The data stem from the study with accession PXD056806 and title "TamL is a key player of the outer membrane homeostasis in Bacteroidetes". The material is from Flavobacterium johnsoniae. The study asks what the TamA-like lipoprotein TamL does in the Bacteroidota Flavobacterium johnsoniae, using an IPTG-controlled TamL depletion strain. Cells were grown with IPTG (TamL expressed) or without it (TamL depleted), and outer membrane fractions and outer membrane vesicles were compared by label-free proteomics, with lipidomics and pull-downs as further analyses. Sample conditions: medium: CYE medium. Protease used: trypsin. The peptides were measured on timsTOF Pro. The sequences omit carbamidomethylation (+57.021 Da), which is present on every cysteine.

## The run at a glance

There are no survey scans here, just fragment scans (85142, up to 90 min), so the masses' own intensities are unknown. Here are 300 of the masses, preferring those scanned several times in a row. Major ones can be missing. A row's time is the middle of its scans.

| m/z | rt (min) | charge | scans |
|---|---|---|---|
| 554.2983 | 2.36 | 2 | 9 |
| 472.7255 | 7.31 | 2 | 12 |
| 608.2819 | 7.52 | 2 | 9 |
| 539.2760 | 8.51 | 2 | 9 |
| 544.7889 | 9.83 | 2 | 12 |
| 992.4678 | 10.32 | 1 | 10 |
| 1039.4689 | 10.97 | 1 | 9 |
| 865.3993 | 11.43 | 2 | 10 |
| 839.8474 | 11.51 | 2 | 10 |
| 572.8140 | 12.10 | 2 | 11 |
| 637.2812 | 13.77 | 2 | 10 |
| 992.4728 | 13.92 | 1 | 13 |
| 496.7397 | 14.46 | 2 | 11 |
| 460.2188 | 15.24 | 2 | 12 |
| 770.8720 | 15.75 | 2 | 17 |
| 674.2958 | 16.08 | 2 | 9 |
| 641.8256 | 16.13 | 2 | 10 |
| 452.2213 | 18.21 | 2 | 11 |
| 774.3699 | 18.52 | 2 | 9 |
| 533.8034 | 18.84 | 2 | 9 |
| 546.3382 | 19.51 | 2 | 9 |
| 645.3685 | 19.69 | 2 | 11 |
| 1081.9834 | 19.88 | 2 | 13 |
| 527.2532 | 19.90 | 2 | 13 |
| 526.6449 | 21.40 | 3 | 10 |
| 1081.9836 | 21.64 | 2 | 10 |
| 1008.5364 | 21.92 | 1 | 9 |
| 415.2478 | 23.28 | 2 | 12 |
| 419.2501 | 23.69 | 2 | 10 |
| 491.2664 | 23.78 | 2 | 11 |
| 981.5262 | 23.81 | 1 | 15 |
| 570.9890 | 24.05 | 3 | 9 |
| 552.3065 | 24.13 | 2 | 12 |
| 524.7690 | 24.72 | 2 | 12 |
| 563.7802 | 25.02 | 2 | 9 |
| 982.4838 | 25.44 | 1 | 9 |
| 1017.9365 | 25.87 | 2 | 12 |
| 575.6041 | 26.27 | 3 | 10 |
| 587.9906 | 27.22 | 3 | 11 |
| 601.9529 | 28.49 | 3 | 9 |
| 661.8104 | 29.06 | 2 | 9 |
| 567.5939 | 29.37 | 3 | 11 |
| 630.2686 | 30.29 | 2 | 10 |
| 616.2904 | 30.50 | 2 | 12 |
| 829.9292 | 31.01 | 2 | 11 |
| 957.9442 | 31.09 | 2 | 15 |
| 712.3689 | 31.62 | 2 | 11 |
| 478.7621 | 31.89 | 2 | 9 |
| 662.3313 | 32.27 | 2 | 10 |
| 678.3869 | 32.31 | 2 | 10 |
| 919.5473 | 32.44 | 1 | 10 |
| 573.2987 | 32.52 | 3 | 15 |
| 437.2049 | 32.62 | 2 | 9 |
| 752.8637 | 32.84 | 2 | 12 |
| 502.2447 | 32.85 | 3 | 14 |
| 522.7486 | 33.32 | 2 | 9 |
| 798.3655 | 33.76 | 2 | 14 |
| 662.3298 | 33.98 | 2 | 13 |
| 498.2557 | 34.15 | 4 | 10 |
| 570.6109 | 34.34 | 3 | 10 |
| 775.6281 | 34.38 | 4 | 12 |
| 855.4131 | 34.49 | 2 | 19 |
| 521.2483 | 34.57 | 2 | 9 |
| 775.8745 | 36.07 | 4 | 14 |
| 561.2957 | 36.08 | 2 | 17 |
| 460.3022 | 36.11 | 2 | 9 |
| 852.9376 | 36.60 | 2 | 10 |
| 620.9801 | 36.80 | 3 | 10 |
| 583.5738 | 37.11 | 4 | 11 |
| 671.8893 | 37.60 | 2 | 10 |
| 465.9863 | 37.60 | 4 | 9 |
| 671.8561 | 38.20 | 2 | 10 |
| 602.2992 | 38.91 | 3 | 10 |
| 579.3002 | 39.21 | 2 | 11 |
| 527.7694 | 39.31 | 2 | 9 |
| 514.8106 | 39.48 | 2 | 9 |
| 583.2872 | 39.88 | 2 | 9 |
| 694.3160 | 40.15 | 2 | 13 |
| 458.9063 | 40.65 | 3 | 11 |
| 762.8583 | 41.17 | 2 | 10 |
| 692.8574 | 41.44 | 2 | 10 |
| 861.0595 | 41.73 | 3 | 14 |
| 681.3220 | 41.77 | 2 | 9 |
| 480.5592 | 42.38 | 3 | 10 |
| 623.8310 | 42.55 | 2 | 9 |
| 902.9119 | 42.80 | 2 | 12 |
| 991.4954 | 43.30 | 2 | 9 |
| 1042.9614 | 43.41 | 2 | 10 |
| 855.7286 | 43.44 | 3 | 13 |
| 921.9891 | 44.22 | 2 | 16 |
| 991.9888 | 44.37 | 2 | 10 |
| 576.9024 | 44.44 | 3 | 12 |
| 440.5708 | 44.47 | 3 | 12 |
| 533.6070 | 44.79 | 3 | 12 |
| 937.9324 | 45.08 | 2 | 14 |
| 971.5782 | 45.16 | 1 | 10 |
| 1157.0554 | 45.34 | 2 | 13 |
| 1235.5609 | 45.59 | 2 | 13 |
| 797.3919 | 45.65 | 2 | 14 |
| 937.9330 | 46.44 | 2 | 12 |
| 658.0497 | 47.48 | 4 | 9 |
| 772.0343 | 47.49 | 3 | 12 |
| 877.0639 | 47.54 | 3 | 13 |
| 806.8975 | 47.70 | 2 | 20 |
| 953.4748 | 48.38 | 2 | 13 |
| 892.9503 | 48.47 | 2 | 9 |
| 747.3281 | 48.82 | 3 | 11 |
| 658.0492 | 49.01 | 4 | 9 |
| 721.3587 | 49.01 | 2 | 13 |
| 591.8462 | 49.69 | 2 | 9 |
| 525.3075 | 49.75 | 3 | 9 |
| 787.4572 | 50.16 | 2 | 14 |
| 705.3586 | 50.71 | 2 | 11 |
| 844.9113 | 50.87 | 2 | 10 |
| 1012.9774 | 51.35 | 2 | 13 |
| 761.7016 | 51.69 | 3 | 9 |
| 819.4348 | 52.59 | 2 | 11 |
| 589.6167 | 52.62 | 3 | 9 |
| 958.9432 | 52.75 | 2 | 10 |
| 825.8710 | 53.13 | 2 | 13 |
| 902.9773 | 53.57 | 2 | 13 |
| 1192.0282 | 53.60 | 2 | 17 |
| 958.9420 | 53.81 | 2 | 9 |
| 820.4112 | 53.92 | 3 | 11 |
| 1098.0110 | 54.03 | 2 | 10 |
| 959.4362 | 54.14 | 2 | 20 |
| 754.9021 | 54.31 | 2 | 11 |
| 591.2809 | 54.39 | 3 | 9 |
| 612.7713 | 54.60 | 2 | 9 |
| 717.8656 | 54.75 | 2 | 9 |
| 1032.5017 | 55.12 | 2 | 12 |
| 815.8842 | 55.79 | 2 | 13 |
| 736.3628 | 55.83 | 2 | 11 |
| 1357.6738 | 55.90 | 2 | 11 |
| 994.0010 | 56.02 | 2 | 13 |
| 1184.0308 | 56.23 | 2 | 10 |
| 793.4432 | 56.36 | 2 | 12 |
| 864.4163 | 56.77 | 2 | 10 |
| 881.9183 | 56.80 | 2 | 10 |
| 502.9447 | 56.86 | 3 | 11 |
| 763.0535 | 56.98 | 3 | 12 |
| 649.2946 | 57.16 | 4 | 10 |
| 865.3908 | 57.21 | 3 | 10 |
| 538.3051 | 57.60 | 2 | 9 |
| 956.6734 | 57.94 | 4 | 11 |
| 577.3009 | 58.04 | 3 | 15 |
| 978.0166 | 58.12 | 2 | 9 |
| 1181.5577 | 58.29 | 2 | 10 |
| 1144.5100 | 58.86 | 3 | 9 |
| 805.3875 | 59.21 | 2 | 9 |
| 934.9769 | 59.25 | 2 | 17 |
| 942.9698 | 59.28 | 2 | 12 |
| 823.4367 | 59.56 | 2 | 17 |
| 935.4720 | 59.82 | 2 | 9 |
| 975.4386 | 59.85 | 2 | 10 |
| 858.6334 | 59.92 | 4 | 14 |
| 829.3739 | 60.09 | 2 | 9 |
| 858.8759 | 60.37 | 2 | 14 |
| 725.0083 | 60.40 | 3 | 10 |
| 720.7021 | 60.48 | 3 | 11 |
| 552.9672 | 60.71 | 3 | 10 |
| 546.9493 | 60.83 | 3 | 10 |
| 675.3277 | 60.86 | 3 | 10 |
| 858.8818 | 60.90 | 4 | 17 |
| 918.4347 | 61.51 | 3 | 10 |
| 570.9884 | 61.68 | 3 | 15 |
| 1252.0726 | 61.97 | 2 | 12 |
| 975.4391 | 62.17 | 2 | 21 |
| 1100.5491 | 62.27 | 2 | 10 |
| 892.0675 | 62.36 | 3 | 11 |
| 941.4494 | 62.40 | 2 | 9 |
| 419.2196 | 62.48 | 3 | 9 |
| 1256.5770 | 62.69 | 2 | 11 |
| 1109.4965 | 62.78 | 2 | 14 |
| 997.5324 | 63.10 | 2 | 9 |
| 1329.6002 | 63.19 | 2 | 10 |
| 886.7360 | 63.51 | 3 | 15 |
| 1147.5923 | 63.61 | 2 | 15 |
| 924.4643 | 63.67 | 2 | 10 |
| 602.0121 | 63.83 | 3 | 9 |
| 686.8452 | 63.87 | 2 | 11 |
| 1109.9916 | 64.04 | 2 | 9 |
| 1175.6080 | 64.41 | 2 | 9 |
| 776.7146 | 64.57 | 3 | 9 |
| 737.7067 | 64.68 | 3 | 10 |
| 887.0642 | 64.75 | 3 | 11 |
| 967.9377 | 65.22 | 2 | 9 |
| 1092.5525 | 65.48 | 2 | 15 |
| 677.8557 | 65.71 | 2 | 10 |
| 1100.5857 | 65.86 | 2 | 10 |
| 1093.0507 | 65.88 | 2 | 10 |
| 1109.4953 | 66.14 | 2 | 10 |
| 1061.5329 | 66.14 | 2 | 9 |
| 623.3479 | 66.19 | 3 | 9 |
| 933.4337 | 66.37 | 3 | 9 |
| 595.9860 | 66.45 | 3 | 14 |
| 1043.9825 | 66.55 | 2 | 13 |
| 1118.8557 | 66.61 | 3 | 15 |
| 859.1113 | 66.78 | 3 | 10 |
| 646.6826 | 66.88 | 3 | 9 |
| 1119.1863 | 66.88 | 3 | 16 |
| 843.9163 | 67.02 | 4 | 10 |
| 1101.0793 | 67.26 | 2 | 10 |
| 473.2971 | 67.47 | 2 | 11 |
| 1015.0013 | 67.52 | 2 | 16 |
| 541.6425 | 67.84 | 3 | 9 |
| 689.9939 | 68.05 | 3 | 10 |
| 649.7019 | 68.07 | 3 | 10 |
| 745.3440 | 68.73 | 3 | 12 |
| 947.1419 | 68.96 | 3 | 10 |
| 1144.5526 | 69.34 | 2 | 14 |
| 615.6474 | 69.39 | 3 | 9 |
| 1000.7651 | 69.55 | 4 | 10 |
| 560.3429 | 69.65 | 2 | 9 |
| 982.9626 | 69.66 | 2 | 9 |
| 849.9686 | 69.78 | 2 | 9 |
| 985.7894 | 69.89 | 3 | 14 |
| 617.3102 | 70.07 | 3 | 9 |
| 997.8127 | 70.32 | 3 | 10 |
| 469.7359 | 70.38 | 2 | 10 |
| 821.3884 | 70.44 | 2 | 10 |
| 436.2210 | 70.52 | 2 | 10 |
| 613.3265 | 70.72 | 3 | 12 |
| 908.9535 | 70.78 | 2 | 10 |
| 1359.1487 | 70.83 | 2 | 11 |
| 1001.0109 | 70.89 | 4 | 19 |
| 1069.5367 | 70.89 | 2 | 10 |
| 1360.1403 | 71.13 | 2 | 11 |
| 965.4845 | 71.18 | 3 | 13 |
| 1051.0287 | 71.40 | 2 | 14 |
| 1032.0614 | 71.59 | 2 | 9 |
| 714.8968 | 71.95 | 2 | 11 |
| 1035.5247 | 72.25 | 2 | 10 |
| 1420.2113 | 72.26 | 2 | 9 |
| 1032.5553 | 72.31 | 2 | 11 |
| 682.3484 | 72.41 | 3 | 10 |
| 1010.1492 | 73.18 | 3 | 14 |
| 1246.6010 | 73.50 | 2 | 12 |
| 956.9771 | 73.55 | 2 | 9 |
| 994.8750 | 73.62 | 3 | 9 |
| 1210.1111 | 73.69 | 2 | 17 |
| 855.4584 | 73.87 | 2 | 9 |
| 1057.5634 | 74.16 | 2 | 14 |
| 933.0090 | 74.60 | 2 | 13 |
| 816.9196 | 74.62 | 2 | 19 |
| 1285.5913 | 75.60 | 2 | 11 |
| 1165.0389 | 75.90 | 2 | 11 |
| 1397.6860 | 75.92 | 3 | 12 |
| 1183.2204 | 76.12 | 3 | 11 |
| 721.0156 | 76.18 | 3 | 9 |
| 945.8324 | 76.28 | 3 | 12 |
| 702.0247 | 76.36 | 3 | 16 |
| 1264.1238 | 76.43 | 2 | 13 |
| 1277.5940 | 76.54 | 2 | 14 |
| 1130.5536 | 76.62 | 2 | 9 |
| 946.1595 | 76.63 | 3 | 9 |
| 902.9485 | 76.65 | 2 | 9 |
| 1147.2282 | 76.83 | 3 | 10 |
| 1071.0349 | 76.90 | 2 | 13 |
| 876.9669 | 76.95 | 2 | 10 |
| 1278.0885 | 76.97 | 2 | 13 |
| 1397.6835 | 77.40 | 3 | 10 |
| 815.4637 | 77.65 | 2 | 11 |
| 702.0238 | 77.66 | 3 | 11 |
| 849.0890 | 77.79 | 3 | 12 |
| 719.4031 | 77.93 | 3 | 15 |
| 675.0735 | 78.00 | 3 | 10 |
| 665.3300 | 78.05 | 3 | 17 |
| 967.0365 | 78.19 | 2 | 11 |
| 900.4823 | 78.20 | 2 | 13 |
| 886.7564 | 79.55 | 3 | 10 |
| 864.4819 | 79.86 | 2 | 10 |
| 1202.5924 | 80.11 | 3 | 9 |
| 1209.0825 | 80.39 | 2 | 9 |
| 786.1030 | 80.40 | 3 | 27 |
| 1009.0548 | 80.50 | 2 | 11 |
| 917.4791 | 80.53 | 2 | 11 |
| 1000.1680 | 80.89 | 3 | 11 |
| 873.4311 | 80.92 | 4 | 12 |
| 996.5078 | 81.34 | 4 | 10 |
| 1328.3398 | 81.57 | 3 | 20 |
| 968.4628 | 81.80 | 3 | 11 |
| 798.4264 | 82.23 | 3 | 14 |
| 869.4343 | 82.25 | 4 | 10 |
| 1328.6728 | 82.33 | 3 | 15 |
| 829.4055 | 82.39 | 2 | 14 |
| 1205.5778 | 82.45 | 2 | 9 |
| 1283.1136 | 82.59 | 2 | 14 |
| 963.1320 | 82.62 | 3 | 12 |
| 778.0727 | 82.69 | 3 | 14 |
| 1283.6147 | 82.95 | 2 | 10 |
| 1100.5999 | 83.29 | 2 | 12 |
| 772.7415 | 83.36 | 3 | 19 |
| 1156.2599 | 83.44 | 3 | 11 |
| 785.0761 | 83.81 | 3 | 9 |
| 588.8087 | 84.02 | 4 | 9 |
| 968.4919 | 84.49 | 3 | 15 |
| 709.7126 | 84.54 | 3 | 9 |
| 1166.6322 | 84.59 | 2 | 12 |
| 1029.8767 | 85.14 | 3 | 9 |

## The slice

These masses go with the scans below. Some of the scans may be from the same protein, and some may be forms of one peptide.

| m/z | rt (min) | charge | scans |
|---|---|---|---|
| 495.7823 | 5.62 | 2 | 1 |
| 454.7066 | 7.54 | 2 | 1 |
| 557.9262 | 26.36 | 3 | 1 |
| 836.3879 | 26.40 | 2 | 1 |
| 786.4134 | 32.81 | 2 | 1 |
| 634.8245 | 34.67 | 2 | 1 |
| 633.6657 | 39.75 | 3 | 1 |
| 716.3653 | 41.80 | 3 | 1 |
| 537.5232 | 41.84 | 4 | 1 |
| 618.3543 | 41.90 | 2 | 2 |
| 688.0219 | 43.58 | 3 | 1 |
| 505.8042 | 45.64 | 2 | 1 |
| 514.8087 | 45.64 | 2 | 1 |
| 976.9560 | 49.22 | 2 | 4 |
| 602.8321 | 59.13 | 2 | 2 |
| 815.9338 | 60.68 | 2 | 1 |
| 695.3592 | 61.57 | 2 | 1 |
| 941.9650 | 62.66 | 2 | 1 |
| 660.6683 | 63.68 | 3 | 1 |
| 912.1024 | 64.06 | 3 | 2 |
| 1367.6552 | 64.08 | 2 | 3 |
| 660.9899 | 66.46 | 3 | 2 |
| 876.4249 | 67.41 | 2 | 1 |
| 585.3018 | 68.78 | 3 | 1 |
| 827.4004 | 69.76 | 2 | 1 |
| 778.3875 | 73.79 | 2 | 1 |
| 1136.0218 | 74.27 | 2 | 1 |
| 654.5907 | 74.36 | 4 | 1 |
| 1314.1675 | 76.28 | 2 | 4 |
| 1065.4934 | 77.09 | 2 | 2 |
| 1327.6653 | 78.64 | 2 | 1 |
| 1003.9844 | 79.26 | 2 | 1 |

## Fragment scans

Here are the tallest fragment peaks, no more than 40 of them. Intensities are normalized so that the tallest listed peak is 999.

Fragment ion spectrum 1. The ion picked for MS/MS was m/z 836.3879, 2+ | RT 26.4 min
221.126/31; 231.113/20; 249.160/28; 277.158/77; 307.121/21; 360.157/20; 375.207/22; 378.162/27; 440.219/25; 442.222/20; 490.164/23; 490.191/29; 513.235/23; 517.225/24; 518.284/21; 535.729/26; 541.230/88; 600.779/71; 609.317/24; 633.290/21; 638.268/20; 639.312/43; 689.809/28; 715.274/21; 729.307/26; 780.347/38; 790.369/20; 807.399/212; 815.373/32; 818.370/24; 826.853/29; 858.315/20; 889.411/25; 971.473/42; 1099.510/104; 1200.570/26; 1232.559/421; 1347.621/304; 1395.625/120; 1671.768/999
Proposed sequence: LYYPNDEMQKNEK
Reliability: 90%
Protein: Starch-binding associating with outer membrane (SAMN05444388_10230, A0A1M5IBU1)
Fragment assignments:
| m/z | ion |
|---|---|
| 1671.77 | p |
| 1232.56 | y10 |
| 1395.63 | y11 |
| 277.16 | b2 |
| 490.19 | int(YPND) |
| 249.16 | a2 |
| 689.81 | b11-18^2+ |
| 889.41 | y7-17 |
| 440.22 | b3 |
| 490.16 | int(NDEM) |
| 715.27 | int(PNDEMQ) |

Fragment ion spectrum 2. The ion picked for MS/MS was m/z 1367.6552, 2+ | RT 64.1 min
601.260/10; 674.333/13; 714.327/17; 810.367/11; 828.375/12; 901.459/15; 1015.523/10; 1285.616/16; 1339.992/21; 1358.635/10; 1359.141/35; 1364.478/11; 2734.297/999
Proposed sequence: INDSGNINLDANYTDVNLNDGQNIK
Reliability: 90%
Protein: Adhesin domain-containing protein (Fjoh_2750, A5FGA4)
Fragment assignments:
| m/z | ion |
|---|---|
| 1359.14 | p-17^2+ |
| 714.33 | b7 |
| 901.46 | y8 |
| 674.33 | y6 |
| 828.38 | b8 |
| 810.37 | b8-18 |
| 601.26 | b6 |
| 1358.64 | p-18^2+ |
| 1015.52 | y9 |

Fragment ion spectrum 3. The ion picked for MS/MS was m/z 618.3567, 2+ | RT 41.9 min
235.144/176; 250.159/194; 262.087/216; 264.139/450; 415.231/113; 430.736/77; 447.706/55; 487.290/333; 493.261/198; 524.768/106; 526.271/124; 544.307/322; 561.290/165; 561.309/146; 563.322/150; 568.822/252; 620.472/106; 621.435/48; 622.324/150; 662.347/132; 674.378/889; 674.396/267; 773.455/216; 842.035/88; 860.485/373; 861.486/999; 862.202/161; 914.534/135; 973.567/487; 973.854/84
Proposed sequence: VYLSVIEKER
Reliability: 99%
Protein: CTP synthase (pyrG, A5FHA4)
Fragment assignments:
| m/z | ion |
|---|---|
| 674.38 | y5 |
| 973.57 | y8 |
| 860.49 | y7 |
| 487.29 | y8^2+ |
| 544.31 | b5-18 |
| 568.82 | y9^2+ |
| 773.46 | y6 |
| 235.14 | a2 |
| 561.29 | y4 |
| 914.53 | b8-18 |
| 415.23 | y3-17 |

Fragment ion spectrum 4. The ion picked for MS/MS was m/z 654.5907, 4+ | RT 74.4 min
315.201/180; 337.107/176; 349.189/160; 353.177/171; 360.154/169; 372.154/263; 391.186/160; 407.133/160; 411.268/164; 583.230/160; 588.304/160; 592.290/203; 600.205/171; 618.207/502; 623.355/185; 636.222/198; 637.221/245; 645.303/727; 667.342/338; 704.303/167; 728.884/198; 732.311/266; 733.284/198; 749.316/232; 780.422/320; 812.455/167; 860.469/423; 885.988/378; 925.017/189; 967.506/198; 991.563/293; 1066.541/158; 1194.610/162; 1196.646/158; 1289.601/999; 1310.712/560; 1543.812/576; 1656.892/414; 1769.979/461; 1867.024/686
Proposed sequence: MDSNSTLPLLSFPSHKPYWVAPK
Reliability: 90%
Protein: WGR domain protein (Fjoh_4733, A5FAP3)
Fragment assignments:
| m/z | ion |
|---|---|
| 1289.60 | b12-17 |
| 1867.02 | y16 |
| 1543.81 | y13 |
| 1769.98 | y15 |
| 860.47 | y7 |
| 1656.89 | y14 |
| 749.32 | b7 |
| 636.22 | b6 |
| 728.88 | y12^2+ |
| 925.02 | y16-18^2+ |
| 315.20 | y3 |

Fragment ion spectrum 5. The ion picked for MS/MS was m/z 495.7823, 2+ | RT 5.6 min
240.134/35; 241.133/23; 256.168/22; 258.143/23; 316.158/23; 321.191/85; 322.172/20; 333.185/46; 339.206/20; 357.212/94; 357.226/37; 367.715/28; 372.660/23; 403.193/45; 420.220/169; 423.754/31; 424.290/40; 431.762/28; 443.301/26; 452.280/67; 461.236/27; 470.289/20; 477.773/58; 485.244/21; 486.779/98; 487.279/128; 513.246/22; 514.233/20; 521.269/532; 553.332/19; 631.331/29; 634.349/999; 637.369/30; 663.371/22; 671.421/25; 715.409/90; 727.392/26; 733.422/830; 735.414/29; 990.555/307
Proposed sequence: no reliable match

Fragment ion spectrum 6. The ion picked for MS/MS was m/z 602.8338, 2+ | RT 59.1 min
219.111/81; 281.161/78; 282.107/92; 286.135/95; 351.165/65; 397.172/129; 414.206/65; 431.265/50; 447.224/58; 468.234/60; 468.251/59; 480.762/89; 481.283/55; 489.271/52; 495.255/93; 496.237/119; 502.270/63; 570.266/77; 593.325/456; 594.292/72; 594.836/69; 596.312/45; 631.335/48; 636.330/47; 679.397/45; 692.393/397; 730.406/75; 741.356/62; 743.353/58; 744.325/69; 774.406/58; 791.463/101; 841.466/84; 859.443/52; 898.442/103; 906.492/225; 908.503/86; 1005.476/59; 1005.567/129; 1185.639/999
Proposed sequence: QAVDVVVFAEK
Reliability: 99%
Protein: WGR domain protein (Fjoh_4733, A5FAP3)
Fragment assignments:
| m/z | ion |
|---|---|
| 593.33 | y5 |
| 692.39 | y6 |
| 906.49 | y8 |
| 397.17 | b4-17 |
| 1005.57 | y9 |
| 496.24 | b5-17 |
| 791.46 | y7 |
| 495.26 | b5-18 |
| 281.16 | b3-18 |
| 414.21 | b4 |
| 447.22 | int(VFAE) |

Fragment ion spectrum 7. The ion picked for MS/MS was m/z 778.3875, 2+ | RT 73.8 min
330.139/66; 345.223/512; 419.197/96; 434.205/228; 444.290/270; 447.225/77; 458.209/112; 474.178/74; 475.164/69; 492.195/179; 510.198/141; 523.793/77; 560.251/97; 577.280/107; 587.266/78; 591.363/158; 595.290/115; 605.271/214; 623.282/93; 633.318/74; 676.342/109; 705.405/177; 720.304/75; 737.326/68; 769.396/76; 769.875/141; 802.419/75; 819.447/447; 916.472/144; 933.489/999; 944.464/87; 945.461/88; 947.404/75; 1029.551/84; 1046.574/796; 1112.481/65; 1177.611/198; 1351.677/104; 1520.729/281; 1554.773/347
Proposed sequence: unidentified

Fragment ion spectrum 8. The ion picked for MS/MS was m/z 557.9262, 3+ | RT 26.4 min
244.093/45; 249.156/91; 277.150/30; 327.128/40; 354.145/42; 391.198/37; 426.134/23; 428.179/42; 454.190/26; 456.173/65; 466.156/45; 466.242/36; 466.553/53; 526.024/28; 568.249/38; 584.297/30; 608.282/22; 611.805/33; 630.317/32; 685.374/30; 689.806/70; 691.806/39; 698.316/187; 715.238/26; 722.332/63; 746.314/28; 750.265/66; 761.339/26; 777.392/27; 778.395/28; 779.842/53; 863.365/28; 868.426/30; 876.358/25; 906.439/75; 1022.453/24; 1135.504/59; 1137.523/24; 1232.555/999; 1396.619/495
Proposed sequence: LYYPNDEMQKNEK
Reliability: 99%
Protein: Starch-binding associating with outer membrane (SAMN05444388_10230, A0A1M5IBU1)
Fragment assignments:
| m/z | ion |
|---|---|
| 1232.56 | y10 |
| 1396.62 | b11 |
| 698.32 | y11^2+ |
| 249.16 | a2 |
| 906.44 | y7 |
| 689.81 | b11-18^2+ |
| 456.17 | int(PNDE) |
| 1135.50 | y9 |
| 779.84 | y12^2+ |
| 244.09 | int(NE) |
| 327.13 | int(PND) |
| 568.25 | y9^2+ |
| 277.15 | b2 |
| 777.39 | y6 |

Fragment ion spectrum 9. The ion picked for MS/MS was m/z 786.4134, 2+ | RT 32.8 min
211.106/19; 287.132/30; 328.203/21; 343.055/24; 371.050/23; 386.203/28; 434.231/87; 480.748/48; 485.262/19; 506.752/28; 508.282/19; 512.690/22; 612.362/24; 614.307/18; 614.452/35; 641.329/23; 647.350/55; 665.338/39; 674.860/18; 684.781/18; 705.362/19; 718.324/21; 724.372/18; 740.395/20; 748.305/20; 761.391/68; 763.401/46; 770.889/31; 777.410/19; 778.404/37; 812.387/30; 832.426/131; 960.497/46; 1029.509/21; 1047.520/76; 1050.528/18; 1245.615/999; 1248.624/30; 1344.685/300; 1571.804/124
Proposed sequence: LNVPTSQANNVTTGR
Reliability: 99%
Protein: CTP synthase (pyrG, A5FHA4)
Fragment assignments:
| m/z | ion |
|---|---|
| 1245.62 | y12 |
| 1344.69 | y13 |
| 832.43 | y8 |
| 434.23 | y4 |
| 1047.52 | y10 |
| 761.39 | y7 |
| 647.35 | y6 |
| 480.75 | y9^2+ |
| 960.50 | y9 |
| 1029.51 | y10-18 |
| 740.40 | b7 |
| 777.41 | p-18^2+ |
| 211.11 | b2-17 |
| 508.28 | b5-17 |
| 614.31 | y12-18^2+ |

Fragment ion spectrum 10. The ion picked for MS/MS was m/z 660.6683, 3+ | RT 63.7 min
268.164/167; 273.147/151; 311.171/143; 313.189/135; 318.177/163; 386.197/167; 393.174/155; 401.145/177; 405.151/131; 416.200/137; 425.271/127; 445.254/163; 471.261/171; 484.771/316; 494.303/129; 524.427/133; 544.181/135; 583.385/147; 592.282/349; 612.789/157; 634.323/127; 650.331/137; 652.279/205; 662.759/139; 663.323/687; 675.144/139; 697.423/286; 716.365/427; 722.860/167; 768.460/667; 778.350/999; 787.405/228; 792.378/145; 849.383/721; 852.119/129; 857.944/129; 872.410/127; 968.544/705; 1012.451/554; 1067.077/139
Proposed sequence: KLEVLNAAEYADAMNTAR
Reliability: 90%
Protein: TonB-linked outer membrane protein, SusC/RagA family (SAMN05444388_104335, A0A1M5MWP8)
Fragment assignments:
| m/z | ion |
|---|---|
| 778.35 | y7 |
| 849.38 | y8 |
| 968.54 | b9 |
| 663.32 | y6 |
| 768.46 | b7 |
| 1012.45 | y9 |
| 592.28 | y5 |
| 484.77 | b9^2+ |
| 697.42 | b6 |
| 583.39 | b5 |
| 416.20 | y8-18^2+ |
| 650.33 | b12-18^2+ |

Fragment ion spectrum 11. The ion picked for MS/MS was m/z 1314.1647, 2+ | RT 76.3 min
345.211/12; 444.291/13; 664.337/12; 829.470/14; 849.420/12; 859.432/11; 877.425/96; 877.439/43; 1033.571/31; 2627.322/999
Proposed sequence: LTDIYGDVPYSEAGLGFSQGIVTPK
Reliability: 60%
Runners-up: other (confidence 40%)
Protein: Starch-binding associating with outer membrane (SAMN05444388_10230, A0A1M5IBU1), if the peptide is right
Fragment assignments:
| m/z | ion |
|---|---|
| 2627.32 | p |
| 877.43 | b8 |
| 1033.57 | y10 |
| 829.47 | y8 |
| 345.21 | y3 |
| 859.43 | b8-18 |

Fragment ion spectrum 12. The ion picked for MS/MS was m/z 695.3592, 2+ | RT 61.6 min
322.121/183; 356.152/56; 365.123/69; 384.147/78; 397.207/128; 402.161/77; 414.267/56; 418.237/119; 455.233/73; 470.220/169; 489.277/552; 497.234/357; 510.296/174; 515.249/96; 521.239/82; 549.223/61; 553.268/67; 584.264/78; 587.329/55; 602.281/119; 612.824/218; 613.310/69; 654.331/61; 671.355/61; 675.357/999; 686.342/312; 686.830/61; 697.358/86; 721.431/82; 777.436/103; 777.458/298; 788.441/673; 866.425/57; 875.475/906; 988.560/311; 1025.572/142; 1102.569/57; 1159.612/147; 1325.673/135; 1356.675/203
Proposed sequence: ETGNLSLWATAAR
Reliability: 99%
Protein: WGR domain protein (Fjoh_4733, A5FAP3)
Fragment assignments:
| m/z | ion |
|---|---|
| 675.36 | y6 |
| 875.48 | y8 |
| 788.44 | y7 |
| 489.28 | y5 |
| 497.23 | b5-18 |
| 686.34 | p-18^2+ |
| 988.56 | y9 |
| 1159.61 | y11 |
| 418.24 | y4 |
| 602.28 | b6 |
| 515.25 | b5 |
| 697.36 | b7-18 |
| 384.15 | b4-18 |
| 584.26 | b6-18 |
| 402.16 | b4 |

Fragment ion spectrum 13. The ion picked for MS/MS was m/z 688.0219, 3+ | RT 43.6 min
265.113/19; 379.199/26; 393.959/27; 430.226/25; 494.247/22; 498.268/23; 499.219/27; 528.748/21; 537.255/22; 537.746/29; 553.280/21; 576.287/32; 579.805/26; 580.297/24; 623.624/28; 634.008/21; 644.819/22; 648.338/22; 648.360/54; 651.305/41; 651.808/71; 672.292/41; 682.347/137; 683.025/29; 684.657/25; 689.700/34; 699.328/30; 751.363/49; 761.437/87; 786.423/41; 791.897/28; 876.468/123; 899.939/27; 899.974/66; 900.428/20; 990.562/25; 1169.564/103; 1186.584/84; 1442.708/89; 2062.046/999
Proposed sequence: YTNIKHDNSLDISVSEVK
Reliability: 90%
Protein: Adhesin domain-containing protein (Fjoh_2750, A5FGA4)
Fragment assignments:
| m/z | ion |
|---|---|
| 2062.05 | p |
| 682.35 | p-17^3+ |
| 876.47 | y8 |
| 1169.56 | b10-17 |
| 1442.71 | y13 |
| 761.44 | y7 |
| 1186.58 | b10 |
| 648.36 | y6 |
| 751.36 | b13^2+ |
| 651.31 | b11^2+ |
| 699.33 | b12-17^2+ |
| 791.90 | b14-18^2+ |
| 899.94 | b16-18^2+ |
| 379.20 | b6^2+ |
| 430.23 | y8-17^2+ |
| 537.26 | b9^2+ |
| 644.82 | y12-17^2+ |
| 528.75 | b9-17^2+ |
| 900.43 | b16-17^2+ |

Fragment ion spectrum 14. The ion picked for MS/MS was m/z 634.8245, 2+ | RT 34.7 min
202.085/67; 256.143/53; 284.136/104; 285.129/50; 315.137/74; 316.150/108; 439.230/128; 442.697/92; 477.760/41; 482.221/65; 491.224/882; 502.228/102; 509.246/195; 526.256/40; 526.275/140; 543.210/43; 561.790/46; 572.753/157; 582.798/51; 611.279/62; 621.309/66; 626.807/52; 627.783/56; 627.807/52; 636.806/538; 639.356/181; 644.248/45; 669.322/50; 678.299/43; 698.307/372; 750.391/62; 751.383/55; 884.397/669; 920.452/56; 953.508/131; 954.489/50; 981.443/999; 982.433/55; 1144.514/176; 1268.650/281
Proposed sequence: SDIWQLNHQK
Reliability: 90%
Protein: UDP-N-acetylglucosamine 2-epimerase (Fjoh_0304, A5FN73)
Fragment assignments:
| m/z | ion |
|---|---|
| 509.25 | y4-17 |
| 639.36 | y5 |
| 526.28 | y4 |
| 316.15 | b3 |
| 502.23 | b4 |
| 750.39 | y6-17 |
| 582.80 | y9-17^2+ |

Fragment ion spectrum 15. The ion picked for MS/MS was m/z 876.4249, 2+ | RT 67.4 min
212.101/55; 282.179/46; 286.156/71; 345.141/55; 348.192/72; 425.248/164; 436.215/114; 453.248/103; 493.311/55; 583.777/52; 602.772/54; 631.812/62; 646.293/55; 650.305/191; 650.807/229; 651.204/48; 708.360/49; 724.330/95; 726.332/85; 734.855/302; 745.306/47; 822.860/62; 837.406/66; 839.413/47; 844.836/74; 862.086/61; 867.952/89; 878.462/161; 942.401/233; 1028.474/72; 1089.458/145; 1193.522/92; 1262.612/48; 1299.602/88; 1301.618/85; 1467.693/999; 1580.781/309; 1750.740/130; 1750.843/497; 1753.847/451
Proposed sequence: GNLPAPLFCQYTDQK
Reliability: 90%
Protein: Uncharacterized protein (SAMN05444388_11653, A0A1M5V920)
Fragment assignments:
| m/z | ion |
|---|---|
| 1467.69 | y12 |
| 1580.78 | y13 |
| 942.40 | y7 |
| 650.81 | y10^2+ isotope |
| 650.31 | y10^2+ |
| 425.25 | a5 |
| 1089.46 | y8 |
| 436.22 | b5-17 |
| 453.25 | b5 |
| 1299.60 | y10 |
| 345.14 | int(TDQ) |
| 839.41 | y14-17^2+ |
| 282.18 | int(LPA) |

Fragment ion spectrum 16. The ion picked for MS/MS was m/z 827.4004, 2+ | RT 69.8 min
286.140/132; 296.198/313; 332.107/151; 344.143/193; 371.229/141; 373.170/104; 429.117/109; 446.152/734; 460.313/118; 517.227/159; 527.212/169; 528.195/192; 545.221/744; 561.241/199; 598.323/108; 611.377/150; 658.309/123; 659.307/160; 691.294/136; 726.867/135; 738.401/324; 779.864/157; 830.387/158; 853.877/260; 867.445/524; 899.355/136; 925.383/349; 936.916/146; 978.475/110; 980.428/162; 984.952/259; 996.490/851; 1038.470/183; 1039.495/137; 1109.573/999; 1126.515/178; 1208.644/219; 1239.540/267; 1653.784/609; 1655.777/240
Proposed sequence: NSDEVIEEYDSIIK
Reliability: 99%
Protein: WGR domain protein (Fjoh_4733, A5FAP3)
Fragment assignments:
| m/z | ion |
|---|---|
| 1109.57 | y9 |
| 996.49 | y8 |
| 545.22 | b5 |
| 446.15 | b4 |
| 1653.78 | p |
| 867.45 | y7 |
| 738.40 | y6 |
| 1208.64 | y10 |
| 344.14 | int(DEV) |
| 528.20 | b5-17 |
| 527.21 | b5-18 |
| 517.23 | a5 |
| 332.11 | int(SDE) |
| 658.31 | b6 |
| 460.31 | y4 |
| 978.48 | y8-18 |

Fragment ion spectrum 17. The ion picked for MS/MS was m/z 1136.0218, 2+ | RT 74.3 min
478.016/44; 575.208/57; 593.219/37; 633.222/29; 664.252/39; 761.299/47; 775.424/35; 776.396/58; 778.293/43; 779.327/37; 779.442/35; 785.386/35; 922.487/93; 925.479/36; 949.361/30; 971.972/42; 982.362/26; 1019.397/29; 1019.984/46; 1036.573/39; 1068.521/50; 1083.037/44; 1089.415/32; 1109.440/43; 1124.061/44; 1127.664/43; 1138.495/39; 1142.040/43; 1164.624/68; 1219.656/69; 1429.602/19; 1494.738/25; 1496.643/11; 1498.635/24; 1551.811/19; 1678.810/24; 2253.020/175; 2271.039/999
Proposed sequence: TNDDFGQGNSAELFLNCLQK
Reliability: 90%
Protein: UDP-N-acetylglucosamine 2-epimerase (Fjoh_0304, A5FN73)
Fragment assignments:
| m/z | ion |
|---|---|
| 2271.04 | p |
| 922.49 | y7 |
| 1164.62 | y9 |
| 575.21 | b5-18 |
| 778.29 | b7 |
| 593.22 | b5 |
| 775.42 | y6 |
| 1089.42 | b11-18 |
| 949.36 | b9 |
| 633.22 | b6-17 |
| 1678.81 | y15 |
| 1496.64 | b14 |

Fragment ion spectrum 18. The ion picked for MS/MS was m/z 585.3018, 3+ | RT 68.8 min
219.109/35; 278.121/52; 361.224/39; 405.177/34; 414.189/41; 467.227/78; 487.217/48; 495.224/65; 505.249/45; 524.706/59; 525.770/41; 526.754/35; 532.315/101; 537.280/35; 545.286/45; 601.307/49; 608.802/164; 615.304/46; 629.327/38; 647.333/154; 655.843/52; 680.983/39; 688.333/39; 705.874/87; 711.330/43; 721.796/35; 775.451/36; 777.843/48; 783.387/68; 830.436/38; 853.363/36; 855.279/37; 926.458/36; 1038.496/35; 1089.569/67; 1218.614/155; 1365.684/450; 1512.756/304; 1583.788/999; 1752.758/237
Proposed sequence: AVAFFEQWKDNSALK
Reliability: 99%
Protein: WGR domain protein (Fjoh_4733, A5FAP3)
Fragment assignments:
| m/z | ion |
|---|---|
| 1583.79 | y13 |
| 1365.68 | y11 |
| 1512.76 | y12 |
| 1218.61 | y10 |
| 647.33 | y6 |
| 532.32 | y5 |
| 783.39 | y13-18^2+ |
| 1089.57 | y9 |
| 495.22 | int(AFFE) |
| 601.31 | y10-17^2+ |
| 545.29 | y9^2+ |
| 629.33 | y6-18 |
| 405.18 | int(FEQ) |

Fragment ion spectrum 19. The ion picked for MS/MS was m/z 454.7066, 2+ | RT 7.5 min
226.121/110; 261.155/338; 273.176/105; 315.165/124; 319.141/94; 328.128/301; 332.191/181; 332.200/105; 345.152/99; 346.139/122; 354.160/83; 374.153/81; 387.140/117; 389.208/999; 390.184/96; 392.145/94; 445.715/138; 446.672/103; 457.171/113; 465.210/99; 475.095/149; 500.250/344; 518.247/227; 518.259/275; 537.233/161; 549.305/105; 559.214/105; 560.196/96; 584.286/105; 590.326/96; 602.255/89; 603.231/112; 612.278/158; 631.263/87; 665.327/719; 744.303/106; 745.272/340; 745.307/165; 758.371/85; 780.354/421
Proposed sequence: QDFEGANK
Reliability: 99%
Protein: DUF2892 domain-containing protein (SAMN05444388_10382, A0A1M7DX48)
Fragment assignments:
| m/z | ion |
|---|---|
| 389.21 | y4 |
| 665.33 | y6 |
| 780.35 | y7 |
| 500.25 | y5-18 |
| 745.27 | b7-17 |
| 261.16 | y2 |
| 518.26 | y5 |
| 332.19 | y3 |
| 315.17 | y3-17 |
| 744.30 | b7-18 |
| 559.21 | b5-18 |
| 560.20 | b5-17 |
| 392.15 | int(DFE) |

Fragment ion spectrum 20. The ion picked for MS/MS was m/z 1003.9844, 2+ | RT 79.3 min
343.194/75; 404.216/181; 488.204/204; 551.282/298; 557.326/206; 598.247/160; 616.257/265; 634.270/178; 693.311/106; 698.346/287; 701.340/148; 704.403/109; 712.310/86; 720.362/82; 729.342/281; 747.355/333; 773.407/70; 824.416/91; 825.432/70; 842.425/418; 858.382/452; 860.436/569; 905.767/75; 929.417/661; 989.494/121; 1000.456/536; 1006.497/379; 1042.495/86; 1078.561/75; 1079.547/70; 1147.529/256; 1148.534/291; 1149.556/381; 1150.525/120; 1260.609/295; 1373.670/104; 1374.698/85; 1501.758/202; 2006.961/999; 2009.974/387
Proposed sequence: SSETTQLLFAACFFQEK
Reliability: 99%
Protein: WGR domain protein (Fjoh_4733, A5FAP3)
Fragment assignments:
| m/z | ion |
|---|---|
| 2006.96 | p |
| 929.42 | y7 |
| 860.44 | b8 |
| 1000.46 | y8 |
| 858.38 | y6 |
| 842.43 | b8-18 |
| 1149.56 | b11 |
| 747.36 | b7 |
| 551.28 | y4 |
| 1260.61 | y10 |
| 1148.53 | y9 isotope |
| 698.35 | y5 |
| 729.34 | b7-18 |
| 616.26 | b6-18 |
| 1147.53 | y9 |
| 488.20 | b5-18 |
| 1501.76 | y12 |
| 404.22 | y3 |
| 634.27 | b6 |
| 989.49 | b9-18 |
| 1373.67 | y11 |
| 1078.56 | b10 |

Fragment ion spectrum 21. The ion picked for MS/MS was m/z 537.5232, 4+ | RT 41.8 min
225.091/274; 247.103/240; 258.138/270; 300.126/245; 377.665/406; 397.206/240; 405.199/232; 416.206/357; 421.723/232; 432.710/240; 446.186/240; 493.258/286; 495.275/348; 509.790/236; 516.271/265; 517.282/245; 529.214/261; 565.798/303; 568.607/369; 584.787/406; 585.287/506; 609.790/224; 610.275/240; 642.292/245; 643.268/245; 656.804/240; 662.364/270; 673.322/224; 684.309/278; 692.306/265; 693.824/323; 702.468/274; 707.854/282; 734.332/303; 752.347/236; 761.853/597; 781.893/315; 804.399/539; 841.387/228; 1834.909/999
Proposed sequence: VNVISIHSEHINADNVEEK
Reliability: 60%
Runners-up: other (confidence 40%)
Protein: CTP synthase (pyrG, A5FHA4), if the peptide is right
Fragment assignments:
| m/z | ion |
|---|---|
| 1834.91 | y16 |
| 585.29 | y10^2+ isotope |
| 584.79 | y10^2+ |
| 684.31 | y12-17^2+ |
| 752.35 | y13-18^2+ |
| 405.20 | y3 |

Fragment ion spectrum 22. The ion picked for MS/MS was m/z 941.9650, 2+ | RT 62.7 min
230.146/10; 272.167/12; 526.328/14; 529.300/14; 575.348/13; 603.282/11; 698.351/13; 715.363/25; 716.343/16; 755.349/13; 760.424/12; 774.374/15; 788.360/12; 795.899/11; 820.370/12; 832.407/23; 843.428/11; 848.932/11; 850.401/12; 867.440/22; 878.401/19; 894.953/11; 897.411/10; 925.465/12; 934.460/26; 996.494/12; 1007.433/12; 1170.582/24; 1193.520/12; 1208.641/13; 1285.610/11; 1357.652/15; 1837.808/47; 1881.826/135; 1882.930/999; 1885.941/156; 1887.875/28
Against scan 16, the neutral mass is about 229.13 Da heavier. The peaks in common include scan 16's y7, y8 and y10.
Proposed sequence: TKNSDEVIEEYDSIIK
Reliability: 90%
Protein: WGR domain protein (Fjoh_4733, A5FAP3)
Fragment assignments:
| m/z | ion |
|---|---|
| 1882.93 | p |
| 867.44 | y7 |
| 774.37 | b7 |
| 575.35 | y5 |
| 1208.64 | y10 |
| 996.49 | y8 |
| 230.15 | b2 |

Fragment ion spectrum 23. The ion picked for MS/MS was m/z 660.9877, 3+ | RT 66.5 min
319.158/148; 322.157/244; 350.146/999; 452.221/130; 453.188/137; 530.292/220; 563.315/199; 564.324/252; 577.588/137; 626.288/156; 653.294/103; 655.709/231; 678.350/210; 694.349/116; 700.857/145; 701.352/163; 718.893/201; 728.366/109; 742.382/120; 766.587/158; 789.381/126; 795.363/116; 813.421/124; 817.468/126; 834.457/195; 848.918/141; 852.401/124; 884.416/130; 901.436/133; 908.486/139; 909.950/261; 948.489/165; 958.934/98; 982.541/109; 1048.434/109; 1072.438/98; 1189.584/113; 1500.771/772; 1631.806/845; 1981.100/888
Proposed sequence: YWMTYTDLTKDPGYVK
Reliability: 90%
Protein: WGR domain protein (Fjoh_4733, A5FAP3)
Fragment assignments:
| m/z | ion |
|---|---|
| 350.15 | b2 |
| 1631.81 | y14 |
| 1500.77 | y13 |
| 322.16 | a2 |
| 678.35 | y6 |
| 563.32 | y5 |
| 453.19 | a3 |
| 742.38 | y13-17^2+ |

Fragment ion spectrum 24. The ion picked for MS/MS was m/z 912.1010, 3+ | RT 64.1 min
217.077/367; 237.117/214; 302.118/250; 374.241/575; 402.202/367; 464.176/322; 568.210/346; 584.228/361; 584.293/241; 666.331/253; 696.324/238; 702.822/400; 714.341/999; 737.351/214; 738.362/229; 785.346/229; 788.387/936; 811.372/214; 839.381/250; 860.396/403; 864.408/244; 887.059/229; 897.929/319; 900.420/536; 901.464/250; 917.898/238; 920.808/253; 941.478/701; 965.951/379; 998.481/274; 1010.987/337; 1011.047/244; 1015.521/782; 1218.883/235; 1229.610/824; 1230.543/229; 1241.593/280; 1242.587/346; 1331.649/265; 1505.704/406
The same neutral mass as scan 2, in a different charge state and at about the same time. The peaks in common include that scan's b7, y8 and y9.
Proposed sequence: INDSGNINLDANYTDVNLNDGQNIK
Reliability: 90%
Protein: Adhesin domain-containing protein (Fjoh_2750, A5FGA4)
Fragment assignments:
| m/z | ion |
|---|---|
| 714.34 | b7 |
| 788.39 | y7 |
| 1229.61 | y11 |
| 1015.52 | y9 |
| 941.48 | b9 |
| 374.24 | y3 |
| 1505.70 | b14 |
| 584.23 | b6-17 |
| 1242.59 | b12 isotope |
| 1010.99 | y18^2+ |
| 464.18 | int(DANY) |
| 1241.59 | b12 |
| 998.48 | y9-17 |
| 901.46 | y8 |
| 696.32 | b7-18 |
| 738.36 | y13-18^2+ |
| 811.37 | b8-17 |

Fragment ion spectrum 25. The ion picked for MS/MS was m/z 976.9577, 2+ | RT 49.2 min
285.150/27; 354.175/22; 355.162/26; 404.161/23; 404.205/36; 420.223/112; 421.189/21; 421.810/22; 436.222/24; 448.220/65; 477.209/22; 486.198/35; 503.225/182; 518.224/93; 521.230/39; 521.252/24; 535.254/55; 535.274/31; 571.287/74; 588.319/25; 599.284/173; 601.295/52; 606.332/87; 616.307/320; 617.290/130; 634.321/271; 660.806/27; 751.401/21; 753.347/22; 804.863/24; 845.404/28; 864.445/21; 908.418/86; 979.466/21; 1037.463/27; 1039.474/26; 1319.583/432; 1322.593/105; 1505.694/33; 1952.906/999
Proposed sequence: YGNISVPNAEASTDINCK
Reliability: 90%
Protein: Adhesin domain-containing protein (Fjoh_2750, A5FGA4)
Fragment assignments:
| m/z | ion |
|---|---|
| 1952.91 | p |
| 1319.58 | y12 |
| 616.31 | b6-18 |
| 634.32 | b6 |
| 617.29 | b6-17 |
| 420.22 | a4 |
| 518.22 | b5-17 |
| 908.42 | y8 |
| 448.22 | b4 |
| 535.25 | b5 |
| 1505.69 | y14 |
| 845.40 | b8 |
| 1037.46 | y9 |
| 404.16 | y3-17 |
| 753.35 | y14^2+ |
| 421.19 | y3 |

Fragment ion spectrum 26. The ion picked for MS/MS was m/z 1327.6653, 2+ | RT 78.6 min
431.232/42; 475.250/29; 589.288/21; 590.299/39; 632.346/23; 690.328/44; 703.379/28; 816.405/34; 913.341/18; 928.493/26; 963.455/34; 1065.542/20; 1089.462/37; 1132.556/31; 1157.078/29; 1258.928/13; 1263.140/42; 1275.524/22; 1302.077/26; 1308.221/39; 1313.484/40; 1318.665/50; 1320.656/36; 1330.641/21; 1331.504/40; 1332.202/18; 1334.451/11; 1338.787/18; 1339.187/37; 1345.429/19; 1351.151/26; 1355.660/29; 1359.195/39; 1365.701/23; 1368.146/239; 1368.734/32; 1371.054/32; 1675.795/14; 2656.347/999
Proposed sequence: QQGYLNYLQGIMLSQTNINQAEK
Reliability: 60%
Runners-up: other (confidence 40%)
Protein: DUF2892 domain-containing protein (SAMN05444388_10382, A0A1M7DX48), if the peptide is right
Fragment assignments:
| m/z | ion |
|---|---|
| 1318.67 | p-18^2+ |
| 590.30 | b5 |
| 963.46 | b8-17 |
| 1132.56 | y10 |
| 475.25 | y4 |
| 589.29 | y5 |

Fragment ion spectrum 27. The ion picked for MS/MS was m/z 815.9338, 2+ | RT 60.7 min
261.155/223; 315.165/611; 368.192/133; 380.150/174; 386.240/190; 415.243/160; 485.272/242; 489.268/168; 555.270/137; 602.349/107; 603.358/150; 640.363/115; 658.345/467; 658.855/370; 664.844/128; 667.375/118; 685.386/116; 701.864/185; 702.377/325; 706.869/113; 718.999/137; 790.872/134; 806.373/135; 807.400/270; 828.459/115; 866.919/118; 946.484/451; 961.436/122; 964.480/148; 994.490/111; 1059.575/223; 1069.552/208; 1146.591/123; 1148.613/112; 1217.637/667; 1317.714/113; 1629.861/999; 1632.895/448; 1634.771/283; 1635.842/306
Proposed sequence: TVNVASLNETLEVNK
Reliability: 99%
Protein: Uncharacterized protein (SAMN05444388_11653, A0A1M5V920)
Fragment assignments:
| m/z | ion |
|---|---|
| 1217.64 | y11 |
| 315.17 | b3 |
| 946.48 | y8 |
| 658.86 | y12^2+ |
| 485.27 | b5 |
| 261.16 | y2 |
| 1059.58 | y9 |
| 489.27 | y4 |
| 555.27 | b6-17 |
| 1146.59 | y10 |
| 667.38 | b7-18 |
| 685.39 | b7 |
| 706.87 | y13-18^2+ |
| 602.35 | y5 |

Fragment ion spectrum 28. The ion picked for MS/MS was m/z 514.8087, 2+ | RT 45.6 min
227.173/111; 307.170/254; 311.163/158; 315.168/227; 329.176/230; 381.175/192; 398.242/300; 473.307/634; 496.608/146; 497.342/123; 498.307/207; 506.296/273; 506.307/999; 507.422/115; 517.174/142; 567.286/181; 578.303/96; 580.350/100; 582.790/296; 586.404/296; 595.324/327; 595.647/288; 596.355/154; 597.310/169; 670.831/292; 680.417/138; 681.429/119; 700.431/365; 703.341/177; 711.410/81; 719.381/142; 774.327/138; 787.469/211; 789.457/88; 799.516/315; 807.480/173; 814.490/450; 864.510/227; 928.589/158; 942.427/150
Proposed sequence: QTVNIGLVGK
Reliability: 90%
Protein: CTP synthase (pyrG, A5FHA4)
Fragment assignments:
| m/z | ion |
|---|---|
| 473.31 | y5 |
| 700.43 | y7 |
| 595.32 | b6-18 |
| 799.52 | y8 |
| 398.24 | int(NIGL) |
| 586.40 | y6 |
| 506.30 | p-17^2+ |
| 329.18 | b3 |
| 315.17 | int(TVN) |
| 864.51 | b9-18 |
| 807.48 | b8-18 |

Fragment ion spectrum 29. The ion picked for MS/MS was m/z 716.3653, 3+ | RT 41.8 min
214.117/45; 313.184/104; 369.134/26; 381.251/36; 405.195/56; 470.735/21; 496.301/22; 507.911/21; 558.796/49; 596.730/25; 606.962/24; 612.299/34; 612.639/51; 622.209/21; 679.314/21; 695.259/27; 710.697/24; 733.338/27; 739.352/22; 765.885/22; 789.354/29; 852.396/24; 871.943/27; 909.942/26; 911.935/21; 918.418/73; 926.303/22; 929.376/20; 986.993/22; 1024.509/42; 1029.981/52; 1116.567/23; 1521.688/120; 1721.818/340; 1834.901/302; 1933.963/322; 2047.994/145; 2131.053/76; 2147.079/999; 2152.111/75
Proposed sequence: VNVISIHSEHINADNVEEK
Reliability: 99%
Protein: CTP synthase (pyrG, A5FHA4)
Fragment assignments:
| m/z | ion |
|---|---|
| 2147.08 | p |
| 1721.82 | y15 |
| 1933.96 | y17 |
| 1834.90 | y16 |
| 2047.99 | y18 |
| 1521.69 | y13 |
| 313.18 | b3 |
| 918.42 | y8 |
| 405.20 | y3 |
| 612.64 | y16^3+ isotope |
| 558.80 | b10^2+ |
| 214.12 | b2 |
| 1024.51 | y18^2+ |
| 612.30 | y16^3+ |
| 733.34 | y6 |
| 871.94 | b16^2+ |
| 710.70 | p-17^3+ |
| 852.40 | y15-18^2+ |
| 1116.57 | b10 |

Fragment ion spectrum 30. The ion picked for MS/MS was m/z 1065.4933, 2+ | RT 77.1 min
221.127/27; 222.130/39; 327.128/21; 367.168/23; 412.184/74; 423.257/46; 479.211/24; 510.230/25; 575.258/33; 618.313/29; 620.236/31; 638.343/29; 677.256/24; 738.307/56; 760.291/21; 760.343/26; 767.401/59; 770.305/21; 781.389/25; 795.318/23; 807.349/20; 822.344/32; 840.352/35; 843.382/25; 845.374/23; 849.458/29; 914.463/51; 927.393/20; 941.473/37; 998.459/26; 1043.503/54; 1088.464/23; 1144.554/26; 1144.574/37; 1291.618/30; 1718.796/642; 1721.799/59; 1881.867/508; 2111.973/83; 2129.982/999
Proposed sequence: TFYPNDTFTEFENTYLK
Reliability: 99%
Protein: WGR domain protein (Fjoh_4733, A5FAP3)
Fragment assignments:
| m/z | ion |
|---|---|
| 1718.80 | y14 |
| 1881.87 | y15 |
| 412.18 | b3 |
| 767.40 | y6 |
| 738.31 | b6 |
| 1043.50 | y8 |
| 914.46 | y7 |
| 423.26 | y3 |
| 822.34 | b7-17 |
| 1291.62 | y10 |
| 638.34 | y5 |
| 221.13 | a2 |
| 1144.55 | y9 |
| 479.21 | int(TFTE) |
| 327.13 | int(PND) |

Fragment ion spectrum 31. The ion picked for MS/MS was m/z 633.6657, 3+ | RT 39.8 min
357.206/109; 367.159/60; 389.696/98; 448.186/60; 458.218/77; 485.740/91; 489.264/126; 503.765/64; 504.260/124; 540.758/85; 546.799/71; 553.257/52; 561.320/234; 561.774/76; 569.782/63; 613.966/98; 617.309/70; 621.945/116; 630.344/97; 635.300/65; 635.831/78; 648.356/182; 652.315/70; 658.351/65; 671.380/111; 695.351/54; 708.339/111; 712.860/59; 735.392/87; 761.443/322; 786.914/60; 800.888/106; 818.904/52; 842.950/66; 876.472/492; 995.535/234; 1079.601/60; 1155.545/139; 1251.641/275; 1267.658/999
Compared with scan 13, this peptide measures about 163.07 Da lighter. The peaks in common include that scan's y6, y7 and y8. Shifted by that mass, divided by the ion's charge: scan 13's b11^2+ to 569.78 (b10^2+ here).
Proposed sequence: TNIKHDNSLDISVSEVK
Reliability: 90%
Protein: Adhesin domain-containing protein (Fjoh_2750, A5FGA4)
Fragment assignments:
| m/z | ion |
|---|---|
| 876.47 | y8 |
| 761.44 | y7 |
| 1251.64 | b11 |
| 561.32 | y5 |
| 648.36 | y6 |
| 630.34 | y6-18 |
| 617.31 | b11-18^2+ |
| 569.78 | b10^2+ |
| 712.86 | y13-18^2+ |
| 818.90 | b15-17^2+ |

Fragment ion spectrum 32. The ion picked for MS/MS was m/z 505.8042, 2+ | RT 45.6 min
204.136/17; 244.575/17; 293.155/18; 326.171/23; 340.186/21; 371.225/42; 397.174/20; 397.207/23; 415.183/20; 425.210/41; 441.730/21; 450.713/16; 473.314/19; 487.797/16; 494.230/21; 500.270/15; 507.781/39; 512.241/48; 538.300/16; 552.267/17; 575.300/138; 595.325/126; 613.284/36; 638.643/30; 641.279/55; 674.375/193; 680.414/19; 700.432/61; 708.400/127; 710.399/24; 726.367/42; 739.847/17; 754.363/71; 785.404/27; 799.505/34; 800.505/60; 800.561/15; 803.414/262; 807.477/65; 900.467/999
Relative to scan 28, this peptide measures about 18.01 Da lighter. The peaks in common include that scan's y5, y7 and y8.
Proposed sequence: QT[Dehydrated]VNIGLVGK
Reliability: 90%
Protein: CTP synthase (pyrG, A5FHA4)
Fragment assignments:
| m/z | ion |
|---|---|
| 708.40 | b7 |
| 595.33 | b6 |
| 807.48 | b8 |
| 700.43 | y7 |
| 425.21 | b4 |
| 799.51 | y8 |
| 473.31 | y5 |
| 680.41 | a7 |
| 293.16 | b3-18 |
| 204.14 | y2 |
| 538.30 | b5 |

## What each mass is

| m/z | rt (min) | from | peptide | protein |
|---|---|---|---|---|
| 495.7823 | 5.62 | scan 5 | not assigned | - |
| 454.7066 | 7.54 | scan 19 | QDFEGANK | DUF2892 domain-containing protein (A0A1M7DX48) |
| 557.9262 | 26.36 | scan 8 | LYYPNDEMQKNEK | Starch-binding associating with outer membrane (A0A1M5IBU1) |
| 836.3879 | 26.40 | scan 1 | LYYPNDEMQKNEK | Starch-binding associating with outer membrane (A0A1M5IBU1) |
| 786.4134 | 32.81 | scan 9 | LNVPTSQANNVTTGR | pyrG |
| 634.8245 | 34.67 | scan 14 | SDIWQLNHQK | UDP-N-acetylglucosamine 2-epimerase (A5FN73) |
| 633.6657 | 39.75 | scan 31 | TNIKHDNSLDISVSEVK | Adhesin domain-containing protein (A5FGA4) |
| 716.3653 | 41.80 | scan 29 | VNVISIHSEHINADNVEEK | pyrG |
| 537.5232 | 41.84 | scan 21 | VNVISIHSEHINADNVEEK (uncertain) | pyrG, if the peptide is right |
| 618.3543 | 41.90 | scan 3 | VYLSVIEKER | pyrG |
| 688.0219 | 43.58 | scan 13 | YTNIKHDNSLDISVSEVK | Adhesin domain-containing protein (A5FGA4) |
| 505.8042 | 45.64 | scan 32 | QT[Dehydrated]VNIGLVGK | pyrG |
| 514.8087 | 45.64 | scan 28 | QTVNIGLVGK | pyrG |
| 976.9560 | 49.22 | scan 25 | YGNISVPNAEASTDINCK | Adhesin domain-containing protein (A5FGA4) |
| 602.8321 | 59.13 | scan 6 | QAVDVVVFAEK | WGR domain protein (A5FAP3) |
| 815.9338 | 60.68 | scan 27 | TVNVASLNETLEVNK | Uncharacterized protein (A0A1M5V920) |
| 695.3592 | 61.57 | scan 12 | ETGNLSLWATAAR | WGR domain protein (A5FAP3) |
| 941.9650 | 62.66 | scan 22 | TKNSDEVIEEYDSIIK | WGR domain protein (A5FAP3) |
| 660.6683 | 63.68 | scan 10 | KLEVLNAAEYADAMNTAR | TonB-linked outer membrane protein, SusC/RagA family (A0A1M5MWP8) |
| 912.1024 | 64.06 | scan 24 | INDSGNINLDANYTDVNLNDGQNIK | Adhesin domain-containing protein (A5FGA4) |
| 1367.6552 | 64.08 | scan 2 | INDSGNINLDANYTDVNLNDGQNIK | Adhesin domain-containing protein (A5FGA4) |
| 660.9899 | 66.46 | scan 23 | YWMTYTDLTKDPGYVK | WGR domain protein (A5FAP3) |
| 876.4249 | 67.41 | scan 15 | GNLPAPLFCQYTDQK | Uncharacterized protein (A0A1M5V920) |
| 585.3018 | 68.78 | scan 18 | AVAFFEQWKDNSALK | WGR domain protein (A5FAP3) |
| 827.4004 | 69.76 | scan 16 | NSDEVIEEYDSIIK | WGR domain protein (A5FAP3) |
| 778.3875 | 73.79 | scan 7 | not assigned | - |
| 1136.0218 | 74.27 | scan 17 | TNDDFGQGNSAELFLNCLQK | UDP-N-acetylglucosamine 2-epimerase (A5FN73) |
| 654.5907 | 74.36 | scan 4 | MDSNSTLPLLSFPSHKPYWVAPK | WGR domain protein (A5FAP3) |
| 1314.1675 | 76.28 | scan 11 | LTDIYGDVPYSEAGLGFSQGIVTPK (uncertain) | Starch-binding associating with outer membrane (A0A1M5IBU1), if the peptide is right |
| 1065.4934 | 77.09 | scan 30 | TFYPNDTFTEFENTYLK | WGR domain protein (A5FAP3) |
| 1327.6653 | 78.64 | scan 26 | QQGYLNYLQGIMLSQTNINQAEK (uncertain) | DUF2892 domain-containing protein (A0A1M7DX48), if the peptide is right |
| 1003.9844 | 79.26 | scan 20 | SSETTQLLFAACFFQEK | WGR domain protein (A5FAP3) |

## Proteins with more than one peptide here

- Scans 2, 13, 24, 25 and 31: 4 peptides of Adhesin domain-containing protein (Fjoh_2750, A5FGA4). These scans cover residues 137-154, 197-221 and 303-320 of its 352 residues.
- Scans 3, 9, 28, 29 and 32: 4 peptides of CTP synthase (pyrG, A5FHA4). These scans cover residues 81-105, 292-301 and 327-345 of its 537 residues. Scan 21 may belong here too.
- Scans 4, 6, 12, 16, 18, 20, 22, 23 and 30: 9 peptides of WGR domain protein (Fjoh_4733, A5FAP3). These scans cover residues 82-97, 129-144, 633-655, 737-766, 888-904, 922-932 and 1008-1022 of its 1030 residues.
- Scans 14 and 17: 2 peptides of UDP-N-acetylglucosamine 2-epimerase (Fjoh_0304, A5FN73). These scans cover residues 339-368 of its 373 residues.
- Scans 15 and 27: 2 peptides of Uncharacterized protein (SAMN05444388_11653, A0A1M5V920). These scans cover residues 54-68 and 84-98 of its 175 residues.